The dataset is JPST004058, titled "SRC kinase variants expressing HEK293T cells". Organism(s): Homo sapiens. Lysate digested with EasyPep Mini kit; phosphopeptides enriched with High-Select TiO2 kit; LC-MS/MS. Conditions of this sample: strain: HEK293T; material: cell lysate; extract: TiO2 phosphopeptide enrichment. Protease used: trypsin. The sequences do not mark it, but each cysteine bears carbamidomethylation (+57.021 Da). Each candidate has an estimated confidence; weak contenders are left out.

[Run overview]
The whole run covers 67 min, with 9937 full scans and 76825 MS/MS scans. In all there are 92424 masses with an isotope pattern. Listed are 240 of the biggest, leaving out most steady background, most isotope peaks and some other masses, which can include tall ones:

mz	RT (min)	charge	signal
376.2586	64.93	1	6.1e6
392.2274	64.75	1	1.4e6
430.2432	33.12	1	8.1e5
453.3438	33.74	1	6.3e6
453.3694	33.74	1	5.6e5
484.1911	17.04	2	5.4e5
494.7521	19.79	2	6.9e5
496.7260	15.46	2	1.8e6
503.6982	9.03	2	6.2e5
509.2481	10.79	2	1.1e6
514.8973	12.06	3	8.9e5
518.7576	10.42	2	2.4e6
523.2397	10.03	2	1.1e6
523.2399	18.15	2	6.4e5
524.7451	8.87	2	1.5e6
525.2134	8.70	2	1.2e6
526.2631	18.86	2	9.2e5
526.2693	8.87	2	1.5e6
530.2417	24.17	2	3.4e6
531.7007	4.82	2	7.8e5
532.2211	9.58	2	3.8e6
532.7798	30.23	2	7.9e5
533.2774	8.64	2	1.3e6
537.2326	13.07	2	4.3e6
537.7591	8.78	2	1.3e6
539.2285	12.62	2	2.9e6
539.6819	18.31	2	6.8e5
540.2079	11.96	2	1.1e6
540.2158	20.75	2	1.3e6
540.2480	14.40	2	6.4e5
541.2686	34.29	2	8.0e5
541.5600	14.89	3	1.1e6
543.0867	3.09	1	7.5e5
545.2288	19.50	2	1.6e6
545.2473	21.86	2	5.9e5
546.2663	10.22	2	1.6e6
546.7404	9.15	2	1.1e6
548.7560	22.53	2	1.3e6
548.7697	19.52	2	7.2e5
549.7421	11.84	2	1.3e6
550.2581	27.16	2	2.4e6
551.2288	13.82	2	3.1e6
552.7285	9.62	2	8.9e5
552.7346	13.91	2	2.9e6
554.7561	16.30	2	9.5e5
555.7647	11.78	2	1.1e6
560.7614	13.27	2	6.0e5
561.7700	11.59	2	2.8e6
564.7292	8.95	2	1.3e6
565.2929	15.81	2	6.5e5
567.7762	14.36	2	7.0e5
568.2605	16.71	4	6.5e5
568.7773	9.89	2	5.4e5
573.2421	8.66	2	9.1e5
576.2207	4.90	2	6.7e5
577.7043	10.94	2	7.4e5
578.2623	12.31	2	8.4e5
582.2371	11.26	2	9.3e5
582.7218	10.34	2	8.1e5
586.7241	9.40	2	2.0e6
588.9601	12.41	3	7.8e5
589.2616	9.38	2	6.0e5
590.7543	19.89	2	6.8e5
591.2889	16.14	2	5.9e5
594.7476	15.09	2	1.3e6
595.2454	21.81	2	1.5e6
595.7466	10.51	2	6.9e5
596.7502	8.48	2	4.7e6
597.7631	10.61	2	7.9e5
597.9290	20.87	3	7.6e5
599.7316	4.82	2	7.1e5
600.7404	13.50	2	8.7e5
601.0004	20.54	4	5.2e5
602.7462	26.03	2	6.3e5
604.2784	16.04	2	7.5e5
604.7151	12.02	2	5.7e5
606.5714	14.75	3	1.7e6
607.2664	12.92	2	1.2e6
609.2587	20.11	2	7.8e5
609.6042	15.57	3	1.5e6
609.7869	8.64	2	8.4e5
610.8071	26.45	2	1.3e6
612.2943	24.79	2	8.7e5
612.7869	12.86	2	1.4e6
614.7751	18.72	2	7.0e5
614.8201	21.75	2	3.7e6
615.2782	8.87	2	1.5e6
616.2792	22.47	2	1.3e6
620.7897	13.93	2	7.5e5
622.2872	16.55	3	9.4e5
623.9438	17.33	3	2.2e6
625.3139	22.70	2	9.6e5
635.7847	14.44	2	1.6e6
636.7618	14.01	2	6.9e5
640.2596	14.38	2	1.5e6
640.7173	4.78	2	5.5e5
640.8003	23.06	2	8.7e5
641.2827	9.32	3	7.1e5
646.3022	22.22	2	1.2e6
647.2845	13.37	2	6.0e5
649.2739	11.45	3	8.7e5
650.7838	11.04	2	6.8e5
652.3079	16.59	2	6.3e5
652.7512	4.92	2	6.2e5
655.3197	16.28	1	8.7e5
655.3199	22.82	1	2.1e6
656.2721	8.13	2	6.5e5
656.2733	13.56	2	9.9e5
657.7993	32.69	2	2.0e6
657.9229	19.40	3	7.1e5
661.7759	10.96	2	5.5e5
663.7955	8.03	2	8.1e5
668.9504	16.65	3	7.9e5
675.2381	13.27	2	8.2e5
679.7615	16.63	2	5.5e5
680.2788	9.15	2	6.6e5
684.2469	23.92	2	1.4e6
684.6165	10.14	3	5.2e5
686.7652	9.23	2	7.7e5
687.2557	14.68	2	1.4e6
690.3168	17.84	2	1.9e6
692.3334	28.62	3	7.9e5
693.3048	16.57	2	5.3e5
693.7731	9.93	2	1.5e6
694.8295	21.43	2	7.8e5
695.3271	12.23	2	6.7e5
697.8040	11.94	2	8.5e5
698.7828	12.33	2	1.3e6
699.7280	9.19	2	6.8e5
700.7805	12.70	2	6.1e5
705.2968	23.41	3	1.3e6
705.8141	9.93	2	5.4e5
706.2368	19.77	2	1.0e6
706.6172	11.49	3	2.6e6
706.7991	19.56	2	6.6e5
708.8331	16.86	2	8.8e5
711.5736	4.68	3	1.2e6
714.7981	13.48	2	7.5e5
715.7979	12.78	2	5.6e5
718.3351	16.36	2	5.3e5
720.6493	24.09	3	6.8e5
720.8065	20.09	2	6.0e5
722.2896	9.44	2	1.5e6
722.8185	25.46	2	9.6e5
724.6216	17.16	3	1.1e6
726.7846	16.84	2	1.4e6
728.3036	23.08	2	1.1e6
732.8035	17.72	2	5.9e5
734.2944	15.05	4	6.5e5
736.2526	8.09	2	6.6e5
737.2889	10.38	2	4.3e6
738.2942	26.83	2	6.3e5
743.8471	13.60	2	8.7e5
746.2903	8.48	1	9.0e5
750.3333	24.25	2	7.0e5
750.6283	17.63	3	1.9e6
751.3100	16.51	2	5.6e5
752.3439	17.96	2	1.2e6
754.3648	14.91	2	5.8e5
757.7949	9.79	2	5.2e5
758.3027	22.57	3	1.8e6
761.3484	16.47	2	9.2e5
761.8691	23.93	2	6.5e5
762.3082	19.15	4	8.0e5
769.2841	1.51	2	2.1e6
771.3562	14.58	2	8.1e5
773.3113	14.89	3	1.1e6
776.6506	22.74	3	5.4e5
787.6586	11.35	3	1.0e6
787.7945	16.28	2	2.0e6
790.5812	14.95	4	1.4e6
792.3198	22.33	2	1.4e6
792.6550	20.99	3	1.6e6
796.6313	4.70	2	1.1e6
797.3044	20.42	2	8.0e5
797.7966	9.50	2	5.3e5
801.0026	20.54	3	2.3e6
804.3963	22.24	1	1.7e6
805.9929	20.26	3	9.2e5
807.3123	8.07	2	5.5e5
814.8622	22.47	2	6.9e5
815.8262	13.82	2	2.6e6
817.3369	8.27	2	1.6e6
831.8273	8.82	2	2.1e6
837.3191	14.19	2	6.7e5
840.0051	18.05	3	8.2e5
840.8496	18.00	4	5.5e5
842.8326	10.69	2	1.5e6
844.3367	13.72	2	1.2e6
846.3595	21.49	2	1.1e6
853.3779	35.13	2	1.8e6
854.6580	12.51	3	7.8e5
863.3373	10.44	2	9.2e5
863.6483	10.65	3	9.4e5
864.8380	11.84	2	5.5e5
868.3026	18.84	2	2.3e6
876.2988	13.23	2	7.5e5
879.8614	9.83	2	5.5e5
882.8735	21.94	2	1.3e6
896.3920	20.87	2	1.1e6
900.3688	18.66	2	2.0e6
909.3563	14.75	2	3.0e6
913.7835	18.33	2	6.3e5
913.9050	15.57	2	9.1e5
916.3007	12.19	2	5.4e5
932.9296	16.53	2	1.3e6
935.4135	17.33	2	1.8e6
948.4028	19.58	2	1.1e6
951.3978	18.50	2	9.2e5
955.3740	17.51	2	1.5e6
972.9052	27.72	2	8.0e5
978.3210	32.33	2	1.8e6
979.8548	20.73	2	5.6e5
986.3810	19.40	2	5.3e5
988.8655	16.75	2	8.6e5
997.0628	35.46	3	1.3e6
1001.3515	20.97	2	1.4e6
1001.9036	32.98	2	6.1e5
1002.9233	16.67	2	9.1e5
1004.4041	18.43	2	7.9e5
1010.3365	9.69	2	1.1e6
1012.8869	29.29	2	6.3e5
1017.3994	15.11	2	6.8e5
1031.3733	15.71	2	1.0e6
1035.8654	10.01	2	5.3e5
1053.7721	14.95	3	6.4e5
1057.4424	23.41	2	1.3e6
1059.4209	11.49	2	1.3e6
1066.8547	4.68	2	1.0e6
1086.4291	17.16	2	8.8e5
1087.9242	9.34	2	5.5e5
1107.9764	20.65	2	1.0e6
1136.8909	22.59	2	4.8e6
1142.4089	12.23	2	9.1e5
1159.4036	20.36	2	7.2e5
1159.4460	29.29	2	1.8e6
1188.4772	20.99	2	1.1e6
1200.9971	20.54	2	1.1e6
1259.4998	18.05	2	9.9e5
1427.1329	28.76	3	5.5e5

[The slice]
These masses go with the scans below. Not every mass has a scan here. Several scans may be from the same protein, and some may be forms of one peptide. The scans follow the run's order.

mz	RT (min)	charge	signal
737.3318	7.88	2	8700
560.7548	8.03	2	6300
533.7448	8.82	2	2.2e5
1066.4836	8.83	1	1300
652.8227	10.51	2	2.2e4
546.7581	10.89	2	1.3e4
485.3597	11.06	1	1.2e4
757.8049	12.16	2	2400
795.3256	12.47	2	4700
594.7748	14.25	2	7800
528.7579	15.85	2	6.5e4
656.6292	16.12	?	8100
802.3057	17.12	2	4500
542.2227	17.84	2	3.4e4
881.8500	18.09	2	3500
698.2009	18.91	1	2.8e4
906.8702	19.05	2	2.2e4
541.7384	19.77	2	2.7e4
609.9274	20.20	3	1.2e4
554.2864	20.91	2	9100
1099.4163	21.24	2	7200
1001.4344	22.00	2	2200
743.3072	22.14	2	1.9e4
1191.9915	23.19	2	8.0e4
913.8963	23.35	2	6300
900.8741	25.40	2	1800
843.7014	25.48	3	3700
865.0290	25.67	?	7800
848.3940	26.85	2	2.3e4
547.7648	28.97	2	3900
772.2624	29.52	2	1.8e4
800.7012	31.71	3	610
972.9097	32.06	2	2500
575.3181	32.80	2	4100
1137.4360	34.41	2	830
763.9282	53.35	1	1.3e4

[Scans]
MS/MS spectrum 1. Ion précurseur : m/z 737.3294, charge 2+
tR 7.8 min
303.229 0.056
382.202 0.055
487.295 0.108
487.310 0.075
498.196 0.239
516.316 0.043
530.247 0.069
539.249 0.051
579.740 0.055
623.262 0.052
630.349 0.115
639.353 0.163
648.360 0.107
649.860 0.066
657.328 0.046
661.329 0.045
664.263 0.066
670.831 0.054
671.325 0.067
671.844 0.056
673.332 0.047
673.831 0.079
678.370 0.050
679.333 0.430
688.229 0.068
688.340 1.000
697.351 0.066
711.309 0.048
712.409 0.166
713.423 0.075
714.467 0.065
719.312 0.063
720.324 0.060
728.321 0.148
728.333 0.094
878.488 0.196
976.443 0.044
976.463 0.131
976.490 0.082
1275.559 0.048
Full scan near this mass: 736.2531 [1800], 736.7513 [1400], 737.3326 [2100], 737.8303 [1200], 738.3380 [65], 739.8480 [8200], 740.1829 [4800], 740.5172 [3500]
Matched peaks: [(688.34, "parent-H3PO4^2"), (498.20, "b4"), (878.49, "y8-H3PO4"), (712.41, "y6"), (728.32, "parent-H2O^2"), (976.46, "y8"), (487.30, "y4"), (530.25, "y9-H3PO4^2"), (664.26, "b6-H3PO4")]
Ranked matches:
* KTST[Phospho]PS[Phospho]PQPSKR	tentative
* KT[Phospho]STPS[Phospho]PQPSKR	speculative
* KTS[Phospho]TPS[Phospho]PQPSKR	speculative

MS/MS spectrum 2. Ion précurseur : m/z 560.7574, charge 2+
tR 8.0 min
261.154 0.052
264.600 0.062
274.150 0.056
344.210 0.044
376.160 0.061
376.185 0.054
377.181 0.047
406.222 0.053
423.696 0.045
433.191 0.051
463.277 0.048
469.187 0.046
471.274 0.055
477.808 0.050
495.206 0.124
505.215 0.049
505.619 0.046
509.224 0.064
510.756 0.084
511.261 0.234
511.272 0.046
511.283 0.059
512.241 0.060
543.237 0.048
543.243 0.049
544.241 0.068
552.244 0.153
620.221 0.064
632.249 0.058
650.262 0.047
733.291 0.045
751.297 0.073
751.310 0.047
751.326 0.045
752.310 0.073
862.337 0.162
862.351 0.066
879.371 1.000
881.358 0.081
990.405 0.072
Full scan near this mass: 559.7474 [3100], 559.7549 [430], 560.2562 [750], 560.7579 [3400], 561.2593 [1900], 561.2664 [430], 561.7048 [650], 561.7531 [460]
Matched peaks: [(879.37, "y8"), (862.34, "y8-NH3"), (552.24, "parent-NH3^2"), (990.41, "y9-NH3"), (376.16, "y6^2"), (376.19, "y3"), (751.31, "y6"), (650.26, "y5")]
Ranked matches:
* LQGATCNN[Deamidated]NK	fair
* LQGATCNNN[Deamidated]K	speculative
* LQGATCN[Deamidated]NNK	speculative

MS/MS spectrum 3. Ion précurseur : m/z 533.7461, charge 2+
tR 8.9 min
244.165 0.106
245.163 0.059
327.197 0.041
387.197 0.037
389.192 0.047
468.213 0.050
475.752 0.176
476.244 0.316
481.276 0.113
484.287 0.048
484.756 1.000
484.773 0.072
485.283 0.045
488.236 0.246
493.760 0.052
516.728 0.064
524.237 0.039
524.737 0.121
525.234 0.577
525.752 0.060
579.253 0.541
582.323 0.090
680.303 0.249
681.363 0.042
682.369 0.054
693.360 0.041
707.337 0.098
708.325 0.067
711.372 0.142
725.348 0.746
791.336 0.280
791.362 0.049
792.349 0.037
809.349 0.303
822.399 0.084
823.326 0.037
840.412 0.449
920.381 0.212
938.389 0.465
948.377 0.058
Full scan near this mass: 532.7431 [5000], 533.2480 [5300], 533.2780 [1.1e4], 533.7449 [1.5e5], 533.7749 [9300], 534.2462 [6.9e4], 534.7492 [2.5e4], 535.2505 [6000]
Matched peaks: [(484.76, "parent-H3PO4^2"), (725.35, "b7-H3PO4"), (525.23, "parent-NH3^2"), (579.25, "y5"), (938.39, "y8"), (840.41, "y8-H3PO4"), (809.35, "y7"), (791.34, "y7-H2O"), (680.30, "y6"), (488.24, "b4"), (920.38, "b8"), (711.37, "y7-H3PO4"), (524.74, "parent-H2O^2"), (481.28, "y5-H3PO4"), (244.17, "y2"), (582.32, "y6-H3PO4"), (822.40, "b8-H3PO4"), (823.33, "b7")]
Ranked matches:
* KEETPGT[Phospho]PK	firm

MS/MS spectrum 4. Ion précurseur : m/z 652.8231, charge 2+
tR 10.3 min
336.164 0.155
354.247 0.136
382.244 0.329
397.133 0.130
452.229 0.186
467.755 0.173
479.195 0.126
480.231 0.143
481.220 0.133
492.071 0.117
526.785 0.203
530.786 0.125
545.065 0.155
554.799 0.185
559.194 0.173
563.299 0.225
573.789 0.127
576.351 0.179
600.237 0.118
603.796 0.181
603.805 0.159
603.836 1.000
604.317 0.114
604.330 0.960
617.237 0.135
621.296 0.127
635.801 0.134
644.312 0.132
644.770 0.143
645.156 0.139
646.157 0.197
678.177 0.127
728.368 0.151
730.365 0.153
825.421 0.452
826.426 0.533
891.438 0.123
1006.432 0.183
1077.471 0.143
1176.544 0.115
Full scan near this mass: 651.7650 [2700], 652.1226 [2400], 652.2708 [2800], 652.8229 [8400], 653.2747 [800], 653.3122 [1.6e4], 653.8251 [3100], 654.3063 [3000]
Matched peaks: [(603.84, "parent-H3PO4^2"), (825.42, "y7"), (382.24, "b4-H3PO4"), (1006.43, "y8"), (576.35, "b6-H3PO4"), (728.37, "y6"), (1077.47, "y9"), (644.31, "parent-NH3^2"), (530.79, "b10-H3PO4^2"), (1176.54, "y10")]
Ranked matches:
* KVAT[Phospho]PPNQNQK	firm

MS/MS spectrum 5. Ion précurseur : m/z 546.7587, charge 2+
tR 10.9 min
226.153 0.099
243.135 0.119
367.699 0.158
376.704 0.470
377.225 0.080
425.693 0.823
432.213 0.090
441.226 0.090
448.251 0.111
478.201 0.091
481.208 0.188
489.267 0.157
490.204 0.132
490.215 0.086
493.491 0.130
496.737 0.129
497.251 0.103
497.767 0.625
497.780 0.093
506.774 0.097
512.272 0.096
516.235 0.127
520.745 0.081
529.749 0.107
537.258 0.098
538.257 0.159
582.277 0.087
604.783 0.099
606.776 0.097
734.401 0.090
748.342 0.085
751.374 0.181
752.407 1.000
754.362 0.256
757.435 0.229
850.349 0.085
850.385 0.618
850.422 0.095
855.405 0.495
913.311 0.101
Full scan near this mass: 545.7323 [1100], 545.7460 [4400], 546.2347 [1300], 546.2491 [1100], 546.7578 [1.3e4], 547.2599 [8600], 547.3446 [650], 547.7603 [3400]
Matched peaks: no ion series assigned
Ranked matches: not identified

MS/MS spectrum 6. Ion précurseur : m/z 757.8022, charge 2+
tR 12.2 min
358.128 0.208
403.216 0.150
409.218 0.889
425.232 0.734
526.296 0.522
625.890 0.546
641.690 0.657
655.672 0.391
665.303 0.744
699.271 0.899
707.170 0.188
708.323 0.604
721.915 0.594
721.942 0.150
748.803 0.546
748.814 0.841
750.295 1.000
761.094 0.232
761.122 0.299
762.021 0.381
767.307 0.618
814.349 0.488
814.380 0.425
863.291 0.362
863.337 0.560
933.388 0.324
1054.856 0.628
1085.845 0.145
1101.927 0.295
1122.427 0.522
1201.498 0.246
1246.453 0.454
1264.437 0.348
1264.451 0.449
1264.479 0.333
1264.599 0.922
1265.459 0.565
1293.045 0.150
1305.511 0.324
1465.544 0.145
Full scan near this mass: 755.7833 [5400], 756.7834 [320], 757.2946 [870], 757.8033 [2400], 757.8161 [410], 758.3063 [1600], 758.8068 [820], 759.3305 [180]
Matched peaks: [(409.22, "b4"), (1265.46, "y10 isotope"), (748.80, "parent-H2O^2"), (1246.45, "y10-H2O"), (1264.45, "y10"), (863.29, "y6"), (1264.44, "b10-NH3")]
Ranked matches:
* IHTGENPY[Phospho]ECSK	good

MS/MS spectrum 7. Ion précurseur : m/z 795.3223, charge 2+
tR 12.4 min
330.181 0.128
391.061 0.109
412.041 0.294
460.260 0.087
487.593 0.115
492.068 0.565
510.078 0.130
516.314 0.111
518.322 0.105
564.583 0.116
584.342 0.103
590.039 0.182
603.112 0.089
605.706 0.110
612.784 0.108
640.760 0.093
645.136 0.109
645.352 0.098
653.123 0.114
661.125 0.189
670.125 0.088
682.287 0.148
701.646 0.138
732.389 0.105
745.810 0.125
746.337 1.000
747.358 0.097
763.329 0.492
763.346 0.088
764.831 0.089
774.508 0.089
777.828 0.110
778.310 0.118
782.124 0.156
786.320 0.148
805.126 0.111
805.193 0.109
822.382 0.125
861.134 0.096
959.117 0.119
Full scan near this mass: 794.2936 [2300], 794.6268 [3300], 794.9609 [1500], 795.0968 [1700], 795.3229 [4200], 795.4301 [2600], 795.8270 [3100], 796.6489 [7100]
Matched peaks: [(746.34, "parent-H3PO4^2"), (763.33, "parent-CH4SO^2"), (682.29, "y12-H3PO4^2"), (786.32, "parent-H2O^2"), (516.31, "y5"), (645.35, "y6")]
Ranked matches:
* KM[Oxidation]EES[Phospho]DEEAVQAK	good

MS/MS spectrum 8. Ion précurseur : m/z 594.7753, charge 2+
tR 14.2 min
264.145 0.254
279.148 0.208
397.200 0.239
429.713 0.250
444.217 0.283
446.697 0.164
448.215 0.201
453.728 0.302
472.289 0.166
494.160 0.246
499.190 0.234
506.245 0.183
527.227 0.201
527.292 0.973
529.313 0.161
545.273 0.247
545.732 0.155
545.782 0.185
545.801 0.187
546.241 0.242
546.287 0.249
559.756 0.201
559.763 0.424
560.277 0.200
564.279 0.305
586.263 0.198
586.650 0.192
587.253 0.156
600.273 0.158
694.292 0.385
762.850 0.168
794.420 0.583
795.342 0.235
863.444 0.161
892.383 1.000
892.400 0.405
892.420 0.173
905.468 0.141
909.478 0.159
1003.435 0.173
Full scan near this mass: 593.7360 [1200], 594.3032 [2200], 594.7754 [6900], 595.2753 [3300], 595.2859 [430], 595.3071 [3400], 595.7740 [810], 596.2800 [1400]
Matched peaks: [(527.29, "y5"), (794.42, "y8-H3PO4"), (892.40, "y8"), (694.29, "y6"), (564.28, "b6-H3PO4"), (264.15, "y5^2"), (546.29, "parent-H3PO4^2 isotope"), (494.16, "int. QPTS[Phospho]"), (795.34, "y7"), (279.15, "b3-H2O"), (586.26, "parent-NH3^2"), (545.78, "parent-H3PO4^2"), (1003.44, "y9-NH3"), (446.70, "y8^2")]
Ranked matches:
* APQPTS[Phospho]PPASR	good

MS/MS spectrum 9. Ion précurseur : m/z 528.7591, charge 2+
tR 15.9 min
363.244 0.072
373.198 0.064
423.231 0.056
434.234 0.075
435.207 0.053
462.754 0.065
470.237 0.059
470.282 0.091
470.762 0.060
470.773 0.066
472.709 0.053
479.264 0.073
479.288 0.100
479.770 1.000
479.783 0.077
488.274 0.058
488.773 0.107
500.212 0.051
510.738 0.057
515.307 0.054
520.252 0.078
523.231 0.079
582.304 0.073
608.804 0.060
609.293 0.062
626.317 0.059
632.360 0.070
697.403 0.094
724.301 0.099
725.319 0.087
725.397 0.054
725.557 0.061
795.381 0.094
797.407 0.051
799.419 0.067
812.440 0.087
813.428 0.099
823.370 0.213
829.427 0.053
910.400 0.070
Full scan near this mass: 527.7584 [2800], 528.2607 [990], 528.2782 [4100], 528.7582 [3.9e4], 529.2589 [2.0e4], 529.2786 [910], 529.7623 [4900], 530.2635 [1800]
Matched peaks: [(479.77, "parent-H3PO4^2"), (823.37, "b7"), (724.30, "b6"), (795.38, "a7"), (812.44, "b8-H3PO4"), (520.25, "parent-NH3^2"), (632.36, "y6"), (910.40, "b8"), (626.32, "b6-H3PO4"), (725.40, "b7-H3PO4")]
Ranked matches:
* RTS[Phospho]LGEVSK	fair
* RT[Phospho]SLGEVSK	speculative

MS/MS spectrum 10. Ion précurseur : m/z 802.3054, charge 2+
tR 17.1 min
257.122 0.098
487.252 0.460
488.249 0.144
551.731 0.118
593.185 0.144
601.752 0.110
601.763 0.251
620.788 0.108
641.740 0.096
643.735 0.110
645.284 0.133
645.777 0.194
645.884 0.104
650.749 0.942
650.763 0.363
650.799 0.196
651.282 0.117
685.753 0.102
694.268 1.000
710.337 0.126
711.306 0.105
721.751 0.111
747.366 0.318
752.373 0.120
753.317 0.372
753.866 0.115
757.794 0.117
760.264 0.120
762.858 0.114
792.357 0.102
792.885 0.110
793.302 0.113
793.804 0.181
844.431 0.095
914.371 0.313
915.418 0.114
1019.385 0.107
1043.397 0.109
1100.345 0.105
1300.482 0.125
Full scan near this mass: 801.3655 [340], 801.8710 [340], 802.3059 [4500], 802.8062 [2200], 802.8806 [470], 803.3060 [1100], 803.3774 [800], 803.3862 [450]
Matched peaks: [(694.27, "y11^2"), (650.75, "y10^2"), (487.25, "y4"), (753.32, "parent-H3PO4^2"), (747.37, "y6"), (914.37, "y7"), (601.76, "y10-H3PO4^2"), (793.80, "parent-NH3^2"), (645.28, "y11-H3PO4^2"), (1300.48, "y10"), (793.30, "parent-H2O^2"), (1043.40, "y8"), (1019.39, "b9-H3PO4"), (685.75, "y11-NH3^2"), (641.74, "y10-H2O^2")]
Ranked matches:
* SESPCES[Phospho]PYPNEK	firm

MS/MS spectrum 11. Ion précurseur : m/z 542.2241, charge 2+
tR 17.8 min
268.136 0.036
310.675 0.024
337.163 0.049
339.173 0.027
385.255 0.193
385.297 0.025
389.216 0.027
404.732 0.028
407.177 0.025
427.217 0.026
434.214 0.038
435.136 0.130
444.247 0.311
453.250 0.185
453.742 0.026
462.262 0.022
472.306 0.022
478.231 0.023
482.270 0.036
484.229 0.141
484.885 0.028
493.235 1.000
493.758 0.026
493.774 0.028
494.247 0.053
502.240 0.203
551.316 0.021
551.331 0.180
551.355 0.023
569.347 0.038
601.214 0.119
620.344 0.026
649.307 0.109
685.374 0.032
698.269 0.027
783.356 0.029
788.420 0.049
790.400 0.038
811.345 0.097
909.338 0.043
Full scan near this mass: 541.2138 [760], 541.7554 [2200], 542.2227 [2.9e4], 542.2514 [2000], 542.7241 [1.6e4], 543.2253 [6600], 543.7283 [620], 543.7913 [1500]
Matched peaks: no ion series assigned
Ranked matches: unidentified

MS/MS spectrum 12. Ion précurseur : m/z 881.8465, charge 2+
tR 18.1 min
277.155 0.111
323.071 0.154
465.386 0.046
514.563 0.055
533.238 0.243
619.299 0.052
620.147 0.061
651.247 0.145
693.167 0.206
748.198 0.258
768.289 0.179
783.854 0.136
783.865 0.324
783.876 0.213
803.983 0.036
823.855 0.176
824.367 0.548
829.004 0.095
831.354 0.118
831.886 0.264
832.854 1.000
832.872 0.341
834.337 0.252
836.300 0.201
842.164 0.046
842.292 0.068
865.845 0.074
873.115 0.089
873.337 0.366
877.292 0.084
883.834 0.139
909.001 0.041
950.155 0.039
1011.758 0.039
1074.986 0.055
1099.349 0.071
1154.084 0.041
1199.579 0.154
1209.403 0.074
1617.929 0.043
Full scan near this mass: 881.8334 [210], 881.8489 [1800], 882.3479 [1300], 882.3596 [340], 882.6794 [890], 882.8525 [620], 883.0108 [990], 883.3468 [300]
Matched peaks: [(832.85, "parent-H3PO4^2"), (873.34, "parent-NH3^2"), (323.07, "y2"), (277.16, "b2"), (1209.40, "y10-H2O"), (1099.35, "y9")]
Ranked matches:
* YLATSQPRPDS[Phospho]SGS[Phospho]H	speculative
* YLATSQPRPDS[Phospho]S[Phospho]GSH	speculative
* YLATSQPRPDSS[Phospho]GS[Phospho]H	speculative

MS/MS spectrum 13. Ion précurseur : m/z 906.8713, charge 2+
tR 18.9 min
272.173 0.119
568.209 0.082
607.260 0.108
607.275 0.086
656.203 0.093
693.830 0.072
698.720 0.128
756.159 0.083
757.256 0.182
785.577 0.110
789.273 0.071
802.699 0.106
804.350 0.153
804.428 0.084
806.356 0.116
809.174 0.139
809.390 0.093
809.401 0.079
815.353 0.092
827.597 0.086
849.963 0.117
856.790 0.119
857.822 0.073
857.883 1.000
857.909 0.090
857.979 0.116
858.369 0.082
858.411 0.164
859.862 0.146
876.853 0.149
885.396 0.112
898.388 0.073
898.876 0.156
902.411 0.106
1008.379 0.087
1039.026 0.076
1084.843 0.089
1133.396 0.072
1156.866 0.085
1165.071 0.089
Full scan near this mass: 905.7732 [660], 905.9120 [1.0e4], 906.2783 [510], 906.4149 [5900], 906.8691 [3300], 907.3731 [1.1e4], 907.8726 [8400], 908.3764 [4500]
Matched peaks: [(857.88, "parent-H3PO4^2"), (272.17, "y2"), (607.26, "y5"), (902.41, "y8"), (1008.38, "b10"), (693.83, "y13^2")]
Ranked matches:
* S[Phospho]GSDAGEARPPTPAS[Phospho]PR	tentative
* SGS[Phospho]DAGEARPPTPAS[Phospho]PR	speculative

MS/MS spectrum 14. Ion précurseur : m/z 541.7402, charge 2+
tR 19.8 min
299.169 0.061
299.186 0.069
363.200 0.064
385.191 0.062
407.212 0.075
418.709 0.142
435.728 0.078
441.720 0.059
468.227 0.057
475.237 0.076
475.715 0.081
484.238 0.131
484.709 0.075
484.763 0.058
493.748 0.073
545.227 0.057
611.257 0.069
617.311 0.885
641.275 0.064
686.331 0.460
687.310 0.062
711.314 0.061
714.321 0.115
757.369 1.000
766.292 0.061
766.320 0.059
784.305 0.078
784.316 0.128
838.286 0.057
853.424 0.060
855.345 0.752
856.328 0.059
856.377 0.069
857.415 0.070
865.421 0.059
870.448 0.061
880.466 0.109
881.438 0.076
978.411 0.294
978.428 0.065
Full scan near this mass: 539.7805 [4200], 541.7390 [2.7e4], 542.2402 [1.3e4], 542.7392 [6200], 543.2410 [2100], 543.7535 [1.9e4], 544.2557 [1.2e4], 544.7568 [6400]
Matched peaks: [(757.37, "y7-H3PO4"), (617.31, "y5"), (855.35, "y7"), (686.33, "y6-H3PO4"), (475.72, "y8-H2O^2"), (435.73, "y8-H3PO4^2"), (784.31, "y6"), (484.71, "y8^2"), (299.17, "b3"), (870.45, "y8-H3PO4"), (766.29, "y6-H2O")]
Ranked matches:
* NLAS[Phospho]PNCVK	firm

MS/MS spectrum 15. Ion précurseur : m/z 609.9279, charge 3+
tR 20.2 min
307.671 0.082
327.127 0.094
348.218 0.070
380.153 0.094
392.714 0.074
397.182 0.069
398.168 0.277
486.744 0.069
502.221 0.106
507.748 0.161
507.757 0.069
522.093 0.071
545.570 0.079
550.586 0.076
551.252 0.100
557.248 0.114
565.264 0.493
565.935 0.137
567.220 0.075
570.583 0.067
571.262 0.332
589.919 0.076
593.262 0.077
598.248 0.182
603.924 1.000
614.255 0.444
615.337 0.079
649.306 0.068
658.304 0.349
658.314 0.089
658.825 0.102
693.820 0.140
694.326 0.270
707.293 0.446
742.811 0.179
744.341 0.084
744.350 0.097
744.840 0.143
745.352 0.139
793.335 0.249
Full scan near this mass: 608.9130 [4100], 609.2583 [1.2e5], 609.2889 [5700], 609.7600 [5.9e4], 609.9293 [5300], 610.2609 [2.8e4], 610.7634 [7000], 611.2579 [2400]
Matched peaks: [(603.92, "parent-H2O^3"), (565.26, "y10-H3PO4^2"), (707.29, "y11^2"), (614.26, "y10^2"), (658.30, "y11-H3PO4^2"), (398.17, "b4-NH3"), (793.34, "y13^2"), (742.81, "y12^2"), (507.75, "y9-H3PO4^2"), (693.82, "y12-H3PO4^2"), (744.35, "y13-H3PO4^2"), (327.13, "b3-NH3"), (307.67, "y5^2"), (397.18, "b4-H2O")]
Ranked matches:
* QNTAWDTETS[Phospho]PRGER	fair
* QNTAWDT[Phospho]ETSPRGER	speculative
* QNTAWDTET[Phospho]SPRGER	speculative

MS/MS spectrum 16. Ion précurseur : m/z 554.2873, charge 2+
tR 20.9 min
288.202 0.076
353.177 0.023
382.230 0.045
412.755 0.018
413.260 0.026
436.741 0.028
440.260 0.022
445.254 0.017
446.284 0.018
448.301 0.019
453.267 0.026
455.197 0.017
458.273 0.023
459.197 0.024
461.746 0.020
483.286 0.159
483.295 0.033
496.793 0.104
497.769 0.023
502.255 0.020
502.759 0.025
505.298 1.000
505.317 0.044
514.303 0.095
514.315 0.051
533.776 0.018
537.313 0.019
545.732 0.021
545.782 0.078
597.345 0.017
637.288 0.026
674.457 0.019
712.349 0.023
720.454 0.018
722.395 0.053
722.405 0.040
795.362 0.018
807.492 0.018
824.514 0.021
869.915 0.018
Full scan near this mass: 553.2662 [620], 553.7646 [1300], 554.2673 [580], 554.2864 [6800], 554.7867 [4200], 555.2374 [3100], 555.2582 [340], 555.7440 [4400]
Matched peaks: [(505.30, "parent-H3PO4^2"), (545.78, "parent-NH3^2"), (288.20, "y2"), (722.40, "b7-H3PO4"), (458.27, "y4-H3PO4"), (712.35, "y5"), (824.51, "y7-H3PO4"), (461.75, "y7^2"), (412.76, "y7-H3PO4^2"), (455.20, "y3")]
Ranked matches:
* NAPLRTS[Phospho]IR	good
* NAPLRT[Phospho]SIR	speculative

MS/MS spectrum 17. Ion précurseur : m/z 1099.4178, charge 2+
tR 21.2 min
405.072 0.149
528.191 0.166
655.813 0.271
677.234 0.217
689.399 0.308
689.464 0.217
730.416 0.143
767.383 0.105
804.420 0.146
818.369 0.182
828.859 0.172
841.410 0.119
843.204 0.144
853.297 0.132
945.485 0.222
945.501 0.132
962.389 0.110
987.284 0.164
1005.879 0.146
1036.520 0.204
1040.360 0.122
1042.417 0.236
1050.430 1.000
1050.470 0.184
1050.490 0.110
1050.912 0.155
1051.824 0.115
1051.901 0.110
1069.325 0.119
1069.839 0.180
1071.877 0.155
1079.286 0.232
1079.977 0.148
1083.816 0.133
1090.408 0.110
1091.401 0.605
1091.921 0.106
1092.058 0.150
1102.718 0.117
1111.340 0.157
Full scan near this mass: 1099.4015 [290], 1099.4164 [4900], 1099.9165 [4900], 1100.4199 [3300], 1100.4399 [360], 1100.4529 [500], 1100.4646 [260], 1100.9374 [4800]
Matched peaks: [(1050.43, "parent-H3PO4^2"), (689.40, "y6"), (1079.29, "b9"), (804.42, "y7"), (1090.41, "parent-H2O^2")]
Ranked matches:
* DSNELS[Phospho]DS[Phospho]AGEEDSADLKR	speculative
* DS[Phospho]NELS[Phospho]DSAGEEDSADLKR	speculative
* DS[Phospho]NELSDS[Phospho]AGEEDSADLKR	speculative

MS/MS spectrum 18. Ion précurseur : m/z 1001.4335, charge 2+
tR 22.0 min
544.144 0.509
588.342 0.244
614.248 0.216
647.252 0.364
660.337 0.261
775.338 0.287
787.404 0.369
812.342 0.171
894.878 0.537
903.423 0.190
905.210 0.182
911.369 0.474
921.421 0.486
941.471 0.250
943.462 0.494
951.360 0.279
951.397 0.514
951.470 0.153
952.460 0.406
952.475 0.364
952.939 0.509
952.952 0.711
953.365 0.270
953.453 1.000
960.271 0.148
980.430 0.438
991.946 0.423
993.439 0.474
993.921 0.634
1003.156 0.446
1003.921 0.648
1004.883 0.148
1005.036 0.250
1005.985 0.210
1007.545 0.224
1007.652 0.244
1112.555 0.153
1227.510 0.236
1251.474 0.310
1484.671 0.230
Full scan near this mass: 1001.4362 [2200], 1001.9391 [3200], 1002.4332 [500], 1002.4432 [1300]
Matched peaks: [(952.46, "parent-H3PO4^2"), (647.25, "b6"), (775.34, "b7"), (660.34, "y5"), (941.47, "y8-H2O"), (1227.51, "b11"), (1484.67, "y12")]
Ranked matches:
* TDDVSEKTS[Phospho]LADQEEVR	tentative
* TDDVSEKT[Phospho]SLADQEEVR	speculative

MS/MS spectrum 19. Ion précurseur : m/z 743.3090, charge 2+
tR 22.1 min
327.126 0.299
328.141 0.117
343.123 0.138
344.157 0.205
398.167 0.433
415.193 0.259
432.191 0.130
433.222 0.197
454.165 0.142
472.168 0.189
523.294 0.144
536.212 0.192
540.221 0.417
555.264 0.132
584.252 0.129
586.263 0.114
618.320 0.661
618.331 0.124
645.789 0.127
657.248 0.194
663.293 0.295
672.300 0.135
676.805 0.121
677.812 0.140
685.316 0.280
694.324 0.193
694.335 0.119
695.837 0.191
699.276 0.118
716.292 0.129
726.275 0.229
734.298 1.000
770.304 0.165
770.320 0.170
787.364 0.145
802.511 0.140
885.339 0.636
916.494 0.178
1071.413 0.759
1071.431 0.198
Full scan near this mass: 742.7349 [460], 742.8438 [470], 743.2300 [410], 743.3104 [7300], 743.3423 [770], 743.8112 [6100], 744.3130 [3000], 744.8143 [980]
Matched peaks: [(734.30, "parent-H2O^2"), (1071.41, "y8"), (885.34, "y7"), (398.17, "b4-NH3"), (540.22, "y4"), (327.13, "b3-NH3"), (415.19, "b4"), (344.16, "b3"), (694.32, "parent-H3PO4^2"), (536.21, "y8^2"), (770.30, "y6"), (787.36, "y7-H3PO4"), (716.29, "b6"), (584.25, "b5-NH3"), (699.28, "b6-NH3")]
Ranked matches:
* QNTAWDTETS[Phospho]PR	fair
* QNTAWDTET[Phospho]SPR	speculative

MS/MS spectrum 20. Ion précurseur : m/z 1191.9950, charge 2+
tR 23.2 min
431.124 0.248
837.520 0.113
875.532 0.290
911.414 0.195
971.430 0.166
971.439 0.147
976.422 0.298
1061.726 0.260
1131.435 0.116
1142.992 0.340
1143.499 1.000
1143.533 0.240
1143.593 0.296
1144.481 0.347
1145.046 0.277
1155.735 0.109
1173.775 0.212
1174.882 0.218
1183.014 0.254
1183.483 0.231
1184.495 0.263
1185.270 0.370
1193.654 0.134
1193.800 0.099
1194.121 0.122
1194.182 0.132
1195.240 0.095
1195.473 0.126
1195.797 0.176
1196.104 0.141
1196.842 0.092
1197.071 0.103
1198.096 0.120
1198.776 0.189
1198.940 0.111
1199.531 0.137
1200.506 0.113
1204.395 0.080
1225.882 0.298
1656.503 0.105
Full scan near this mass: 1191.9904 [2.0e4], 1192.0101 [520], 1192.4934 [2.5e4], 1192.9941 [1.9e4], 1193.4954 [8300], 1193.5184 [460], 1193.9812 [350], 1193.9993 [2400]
Matched peaks: no ion series assigned
Ranked matches: not identified

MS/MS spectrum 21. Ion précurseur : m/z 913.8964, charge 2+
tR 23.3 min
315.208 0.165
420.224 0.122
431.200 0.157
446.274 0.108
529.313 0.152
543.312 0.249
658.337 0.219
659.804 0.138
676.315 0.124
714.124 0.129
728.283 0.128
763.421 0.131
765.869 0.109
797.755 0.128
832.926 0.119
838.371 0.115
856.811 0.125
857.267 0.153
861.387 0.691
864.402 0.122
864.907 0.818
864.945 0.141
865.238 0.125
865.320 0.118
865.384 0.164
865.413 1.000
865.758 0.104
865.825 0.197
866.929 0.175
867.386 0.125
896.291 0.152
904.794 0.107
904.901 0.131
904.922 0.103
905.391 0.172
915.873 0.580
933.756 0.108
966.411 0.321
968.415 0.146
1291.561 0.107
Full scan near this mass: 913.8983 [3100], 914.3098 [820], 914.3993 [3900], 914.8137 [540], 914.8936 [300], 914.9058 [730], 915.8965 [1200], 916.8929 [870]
Matched peaks: [(864.91, "parent-H3PO4^2"), (543.31, "y5"), (658.34, "y6"), (905.39, "parent-NH3^2"), (315.21, "y3"), (904.90, "parent-H2O^2"), (765.87, "y14^2")]
Ranked matches:
* S[Phospho]ETRENGVTDDLDAPK	good

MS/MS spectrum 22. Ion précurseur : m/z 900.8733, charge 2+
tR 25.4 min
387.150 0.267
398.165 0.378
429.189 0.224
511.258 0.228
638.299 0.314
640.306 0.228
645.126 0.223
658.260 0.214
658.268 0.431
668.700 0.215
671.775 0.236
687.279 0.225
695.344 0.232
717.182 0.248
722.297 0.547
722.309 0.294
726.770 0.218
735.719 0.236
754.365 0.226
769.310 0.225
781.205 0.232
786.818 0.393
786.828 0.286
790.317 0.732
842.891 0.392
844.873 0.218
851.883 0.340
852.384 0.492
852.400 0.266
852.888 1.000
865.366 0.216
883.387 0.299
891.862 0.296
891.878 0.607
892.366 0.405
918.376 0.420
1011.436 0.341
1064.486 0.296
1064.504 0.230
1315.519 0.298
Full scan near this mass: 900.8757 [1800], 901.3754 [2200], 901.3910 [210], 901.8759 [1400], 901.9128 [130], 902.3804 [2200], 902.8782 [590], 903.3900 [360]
Matched peaks: [(852.89, "parent-H3PO4^2 2nd isotope"), (790.32, "y6"), (722.30, "y13^2"), (852.38, "parent-H3PO4^2 isotope"), (658.27, "y11^2"), (918.38, "y7"), (892.37, "parent-NH3^2"), (786.82, "y14^2"), (398.17, "int. PGDQ"), (1011.44, "b10"), (851.88, "parent-H3PO4^2"), (883.39, "b9"), (1315.52, "y11"), (891.86, "parent-H2O^2"), (640.31, "b7"), (865.37, "b9-H2O")]
Ranked matches:
* EVEAGPGDQQGDSY[Phospho]LR	tentative
* EVEAGPGDQQGDS[Phospho]YLR	tentative

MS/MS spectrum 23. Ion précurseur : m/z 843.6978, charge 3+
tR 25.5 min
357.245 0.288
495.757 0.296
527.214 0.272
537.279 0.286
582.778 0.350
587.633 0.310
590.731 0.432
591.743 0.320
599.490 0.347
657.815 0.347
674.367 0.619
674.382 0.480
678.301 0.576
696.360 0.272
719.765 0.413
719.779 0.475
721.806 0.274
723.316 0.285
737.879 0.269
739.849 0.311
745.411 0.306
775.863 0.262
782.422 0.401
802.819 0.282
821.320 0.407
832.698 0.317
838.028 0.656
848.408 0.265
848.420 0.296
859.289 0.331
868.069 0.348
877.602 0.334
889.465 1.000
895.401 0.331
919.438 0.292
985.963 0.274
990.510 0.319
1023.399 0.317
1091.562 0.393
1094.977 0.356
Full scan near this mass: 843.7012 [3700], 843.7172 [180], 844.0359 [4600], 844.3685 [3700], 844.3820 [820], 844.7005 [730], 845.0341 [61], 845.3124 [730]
Matched peaks: [(889.47, "y9"), (838.03, "parent-NH3^3"), (674.37, "y6"), (590.73, "b10^2"), (719.77, "b12^2"), (1091.56, "y11"), (990.51, "y10"), (739.85, "y14^2"), (745.41, "y7"), (495.76, "y10^2"), (357.25, "y3"), (537.28, "y11-H2O^2")]
Ranked matches:
* RADNCS[Phospho]PVAEEETTGSAESTLPK	good

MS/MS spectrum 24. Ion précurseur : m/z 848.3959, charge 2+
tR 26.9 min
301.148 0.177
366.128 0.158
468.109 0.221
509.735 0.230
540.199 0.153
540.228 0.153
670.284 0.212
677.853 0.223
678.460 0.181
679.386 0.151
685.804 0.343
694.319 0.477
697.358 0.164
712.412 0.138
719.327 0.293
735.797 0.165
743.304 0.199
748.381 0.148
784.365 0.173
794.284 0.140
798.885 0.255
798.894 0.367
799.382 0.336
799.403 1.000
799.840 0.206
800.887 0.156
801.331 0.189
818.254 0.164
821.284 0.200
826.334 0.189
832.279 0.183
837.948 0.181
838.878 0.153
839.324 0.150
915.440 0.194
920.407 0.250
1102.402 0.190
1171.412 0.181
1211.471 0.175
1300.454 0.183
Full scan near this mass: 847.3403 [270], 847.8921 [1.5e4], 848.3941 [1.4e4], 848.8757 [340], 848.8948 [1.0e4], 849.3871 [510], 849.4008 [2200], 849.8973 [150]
Matched peaks: [(799.40, "parent-H3PO4^2"), (540.20, "y4")]
Ranked matches:
* MIEAVDNNLRPKS[Phospho]E	tentative

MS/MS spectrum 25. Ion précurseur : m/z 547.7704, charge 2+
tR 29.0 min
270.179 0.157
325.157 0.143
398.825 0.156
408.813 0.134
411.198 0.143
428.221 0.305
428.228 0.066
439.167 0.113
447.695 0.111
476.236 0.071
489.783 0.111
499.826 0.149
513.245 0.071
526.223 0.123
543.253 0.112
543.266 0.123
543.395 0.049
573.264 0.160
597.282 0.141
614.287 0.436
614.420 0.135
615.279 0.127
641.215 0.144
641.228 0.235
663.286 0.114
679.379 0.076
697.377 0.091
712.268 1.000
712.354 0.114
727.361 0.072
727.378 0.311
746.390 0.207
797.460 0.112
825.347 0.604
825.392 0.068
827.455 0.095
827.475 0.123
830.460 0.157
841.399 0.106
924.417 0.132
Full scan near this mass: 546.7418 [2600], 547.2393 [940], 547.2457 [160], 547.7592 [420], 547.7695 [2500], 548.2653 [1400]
Matched peaks: [(712.27, "y6"), (825.35, "y7"), (614.29, "y6-H3PO4"), (727.38, "y7-H3PO4"), (641.23, "y5"), (270.18, "b3"), (924.42, "y8"), (439.17, "y3"), (543.25, "y5-H3PO4"), (428.23, "y4-H3PO4")]
Ranked matches:
* GLVLADSS[Phospho]PR	good

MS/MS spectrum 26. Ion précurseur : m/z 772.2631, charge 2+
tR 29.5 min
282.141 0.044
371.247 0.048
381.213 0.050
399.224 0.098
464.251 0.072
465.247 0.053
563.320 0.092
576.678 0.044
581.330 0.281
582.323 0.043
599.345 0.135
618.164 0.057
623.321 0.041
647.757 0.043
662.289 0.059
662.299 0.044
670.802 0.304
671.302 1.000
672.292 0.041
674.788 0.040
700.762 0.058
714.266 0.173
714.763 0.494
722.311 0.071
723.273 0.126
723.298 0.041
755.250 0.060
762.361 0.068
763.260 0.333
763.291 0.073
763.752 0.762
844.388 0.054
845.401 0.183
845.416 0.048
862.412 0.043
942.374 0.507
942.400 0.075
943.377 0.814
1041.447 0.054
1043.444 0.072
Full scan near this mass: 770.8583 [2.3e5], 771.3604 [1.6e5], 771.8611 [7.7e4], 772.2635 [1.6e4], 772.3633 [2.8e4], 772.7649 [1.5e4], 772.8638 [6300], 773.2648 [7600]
Matched peaks: [(763.75, "parent-NH3^2"), (763.26, "parent-H2O^2"), (723.27, "parent-H3PO4^2"), (576.68, "b10-H3PO4^2")]
Ranked matches:
* QHS[Phospho]S[Phospho]DSFDDAFK	speculative
* QHS[Phospho]SDS[Phospho]FDDAFK	speculative
* QHSS[Phospho]DS[Phospho]FDDAFK	speculative

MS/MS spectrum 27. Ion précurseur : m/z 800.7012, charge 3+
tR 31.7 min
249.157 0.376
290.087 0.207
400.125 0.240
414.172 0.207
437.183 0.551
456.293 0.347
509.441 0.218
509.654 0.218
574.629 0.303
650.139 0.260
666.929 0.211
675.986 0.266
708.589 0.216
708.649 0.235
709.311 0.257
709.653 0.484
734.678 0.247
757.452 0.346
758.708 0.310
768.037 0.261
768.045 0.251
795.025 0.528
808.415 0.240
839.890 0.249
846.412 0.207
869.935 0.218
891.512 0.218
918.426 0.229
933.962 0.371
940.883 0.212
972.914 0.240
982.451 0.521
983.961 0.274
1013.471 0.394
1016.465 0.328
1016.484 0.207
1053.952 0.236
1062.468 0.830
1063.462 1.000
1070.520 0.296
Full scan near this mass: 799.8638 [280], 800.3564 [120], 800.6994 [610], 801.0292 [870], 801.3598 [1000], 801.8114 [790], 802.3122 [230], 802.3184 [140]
Matched peaks: [(1062.47, "y18^2"), (437.18, "b3"), (795.03, "parent-NH3^3"), (982.45, "y17^2"), (1013.47, "y18-H3PO4^2"), (249.16, "a2"), (456.29, "y4"), (768.04, "parent-H3PO4^3"), (972.91, "b16^2"), (1053.95, "y18-NH3^2"), (708.65, "y18^3"), (891.51, "y8")]
Ranked matches:
* YLCEGTES[Phospho]PYQTGQLHPAIR	speculative
* YLCEGTESPYQT[Phospho]GQLHPAIR	speculative
* YLCEGTESPY[Phospho]QTGQLHPAIR	speculative

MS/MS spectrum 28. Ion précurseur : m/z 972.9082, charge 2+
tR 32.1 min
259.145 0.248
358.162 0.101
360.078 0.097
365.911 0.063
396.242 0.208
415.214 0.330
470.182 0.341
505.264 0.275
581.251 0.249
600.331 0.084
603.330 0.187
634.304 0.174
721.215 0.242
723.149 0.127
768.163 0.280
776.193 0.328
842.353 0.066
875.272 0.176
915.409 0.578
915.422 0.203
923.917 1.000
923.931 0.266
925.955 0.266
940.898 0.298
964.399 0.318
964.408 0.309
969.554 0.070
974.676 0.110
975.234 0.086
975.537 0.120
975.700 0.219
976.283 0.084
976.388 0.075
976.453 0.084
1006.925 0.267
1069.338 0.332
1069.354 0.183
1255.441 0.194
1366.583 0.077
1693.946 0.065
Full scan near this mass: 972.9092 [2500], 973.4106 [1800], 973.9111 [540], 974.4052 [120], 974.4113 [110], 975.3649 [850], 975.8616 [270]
Matched peaks: [(923.92, "parent-H3PO4^2"), (1069.34, "b9"), (964.40, "parent-NH3^2"), (581.25, "b5"), (396.24, "b4-H3PO4"), (1255.44, "b11"), (603.33, "y5"), (358.16, "int. LDE")]
Ranked matches:
* RGS[Phospho]ISS[Phospho]M[Oxidation]SSVSSVLDEK	speculative
* RGS[Phospho]ISSM[Oxidation]SS[Phospho]VSSVLDEK	speculative
* RGS[Phospho]ISSM[Oxidation]S[Phospho]SVSSVLDEK	speculative
* RGSIS[Phospho]S[Phospho]M[Oxidation]SSVSSVLDEK	speculative

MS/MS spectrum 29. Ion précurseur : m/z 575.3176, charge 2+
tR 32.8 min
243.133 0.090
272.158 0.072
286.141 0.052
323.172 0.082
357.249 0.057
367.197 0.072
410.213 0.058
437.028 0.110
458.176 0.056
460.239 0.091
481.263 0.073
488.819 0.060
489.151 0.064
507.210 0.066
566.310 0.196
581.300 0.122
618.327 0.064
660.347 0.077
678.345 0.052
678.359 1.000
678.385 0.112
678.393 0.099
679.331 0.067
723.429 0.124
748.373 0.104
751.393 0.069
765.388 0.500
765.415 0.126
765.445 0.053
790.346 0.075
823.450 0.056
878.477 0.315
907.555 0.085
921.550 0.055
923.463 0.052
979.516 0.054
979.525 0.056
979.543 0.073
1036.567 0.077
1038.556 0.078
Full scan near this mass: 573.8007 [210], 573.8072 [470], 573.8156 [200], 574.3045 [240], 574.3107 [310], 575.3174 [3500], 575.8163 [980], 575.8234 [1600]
Matched peaks: [(678.36, "y6"), (765.39, "y7"), (878.48, "y8"), (566.31, "parent-H2O^2"), (581.30, "y5"), (748.37, "y7-NH3"), (660.35, "y6-H2O"), (481.26, "y9-H2O^2"), (272.16, "b3"), (979.53, "y9")]
Ranked matches:
* LGTLSPAFSTR	firm

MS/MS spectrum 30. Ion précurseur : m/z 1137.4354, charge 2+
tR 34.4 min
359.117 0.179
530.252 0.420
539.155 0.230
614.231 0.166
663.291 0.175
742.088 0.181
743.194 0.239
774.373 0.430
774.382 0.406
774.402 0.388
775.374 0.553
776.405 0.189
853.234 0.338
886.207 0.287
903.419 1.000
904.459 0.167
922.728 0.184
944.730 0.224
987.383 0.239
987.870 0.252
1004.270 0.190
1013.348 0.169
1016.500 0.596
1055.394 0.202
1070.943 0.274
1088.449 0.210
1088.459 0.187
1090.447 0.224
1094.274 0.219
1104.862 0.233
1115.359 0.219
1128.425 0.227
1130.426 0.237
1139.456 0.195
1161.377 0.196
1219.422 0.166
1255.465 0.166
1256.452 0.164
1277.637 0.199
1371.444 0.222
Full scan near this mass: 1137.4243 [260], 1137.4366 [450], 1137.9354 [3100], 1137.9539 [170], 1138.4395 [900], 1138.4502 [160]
Matched peaks: [(903.42, "y7"), (1016.50, "y8"), (530.25, "y4"), (774.38, "y6"), (853.23, "b7-H2O"), (1128.43, "parent-H2O^2"), (1371.44, "b11"), (1088.45, "parent-H3PO4^2"), (359.12, "b3")]
Ranked matches:
* EDNSS[Phospho]EEEEEIEPFPEER	tentative
* EDNS[Phospho]SEEEEEIEPFPEER	speculative

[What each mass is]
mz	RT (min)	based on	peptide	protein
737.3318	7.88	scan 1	KTST[Phospho]PS[Phospho]PQPSKR (site uncertain)	SMC5
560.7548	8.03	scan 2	LQGATCNN[Deamidated]NK (site uncertain)	DYNC1H1
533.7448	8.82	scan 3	KEETPGT[Phospho]PK	SEC62
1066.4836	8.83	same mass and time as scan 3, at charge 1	KEETPGT[Phospho]PK	SEC62
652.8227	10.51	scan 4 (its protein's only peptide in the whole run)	KVAT[Phospho]PPNQNQK	TMEM214 (rests on one peptide)
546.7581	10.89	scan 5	not assigned	-
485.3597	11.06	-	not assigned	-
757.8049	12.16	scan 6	IHTGENPY[Phospho]ECSK	ZNF391
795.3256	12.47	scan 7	KM[Oxidation]EES[Phospho]DEEAVQAK	KDM2A
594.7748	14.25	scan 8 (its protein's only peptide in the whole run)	APQPTS[Phospho]PPASR	DTX2 (rests on one peptide)
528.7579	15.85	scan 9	RTS[Phospho]LGEVSK (site uncertain)	PPP1R9A
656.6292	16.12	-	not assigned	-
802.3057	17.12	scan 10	SESPCES[Phospho]PYPNEK	THOC2
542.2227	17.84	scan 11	not assigned	-
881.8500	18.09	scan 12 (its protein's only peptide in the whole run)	YLATSQPRPDS[Phospho]SGS[Phospho]H (only a guess)	TTYH3, if the peptide is right (rests on one peptide)
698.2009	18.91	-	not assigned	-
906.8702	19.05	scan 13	S[Phospho]GSDAGEARPPTPAS[Phospho]PR (site uncertain)	SIPA1
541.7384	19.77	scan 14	NLAS[Phospho]PNCVK	PJA1
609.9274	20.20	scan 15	QNTAWDTETS[Phospho]PRGER (site uncertain)	TNRC6A
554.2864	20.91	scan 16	NAPLRTS[Phospho]IR (site uncertain)	TANC1
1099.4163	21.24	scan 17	DSNELS[Phospho]DS[Phospho]AGEEDSADLKR (only a guess)	MORC2, if the peptide is right
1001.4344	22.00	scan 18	TDDVSEKTS[Phospho]LADQEEVR (site uncertain)	ATP8A1
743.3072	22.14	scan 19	QNTAWDTETS[Phospho]PR (site uncertain)	TNRC6A
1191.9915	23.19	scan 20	not assigned	-
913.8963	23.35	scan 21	S[Phospho]ETRENGVTDDLDAPK	DDX50
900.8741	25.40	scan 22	EVEAGPGDQQGDSY[Phospho]LR (site uncertain)	WDR62
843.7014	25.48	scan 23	RADNCS[Phospho]PVAEEETTGSAESTLPK	TANC1
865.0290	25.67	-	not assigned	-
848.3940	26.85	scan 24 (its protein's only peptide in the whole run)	MIEAVDNNLRPKS[Phospho]E (uncertain)	ANO6, if the peptide is right (rests on one peptide)
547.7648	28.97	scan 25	GLVLADSS[Phospho]PR	JCAD
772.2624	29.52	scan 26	QHS[Phospho]S[Phospho]DSFDDAFK (only a guess)	CMTR1, if the peptide is right
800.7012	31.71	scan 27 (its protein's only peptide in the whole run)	YLCEGTES[Phospho]PYQTGQLHPAIR (only a guess)	PTPRK, if the peptide is right (rests on one peptide)
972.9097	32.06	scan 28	RGS[Phospho]ISS[Phospho]M[Oxidation]SSVSSVLDEK (only a guess)	RBSN, if the peptide is right
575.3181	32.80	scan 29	LGTLSPAFSTR	SND1
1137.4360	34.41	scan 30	EDNSS[Phospho]EEEEEIEPFPEER (site uncertain)	ARID4B
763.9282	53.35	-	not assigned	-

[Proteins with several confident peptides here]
- Scans 15 and 19: 2 peptides of Trinucleotide repeat-containing gene 6A protein (TNRC6A, Q8NDV7). These scans cover residues 730-744 of its 1962 residues.
- Scans 16 and 23: 2 peptides of Protein TANC1 (TANC1, Q9C0D5). These scans cover residues 265-287 and 333-341 of its 1861 residues.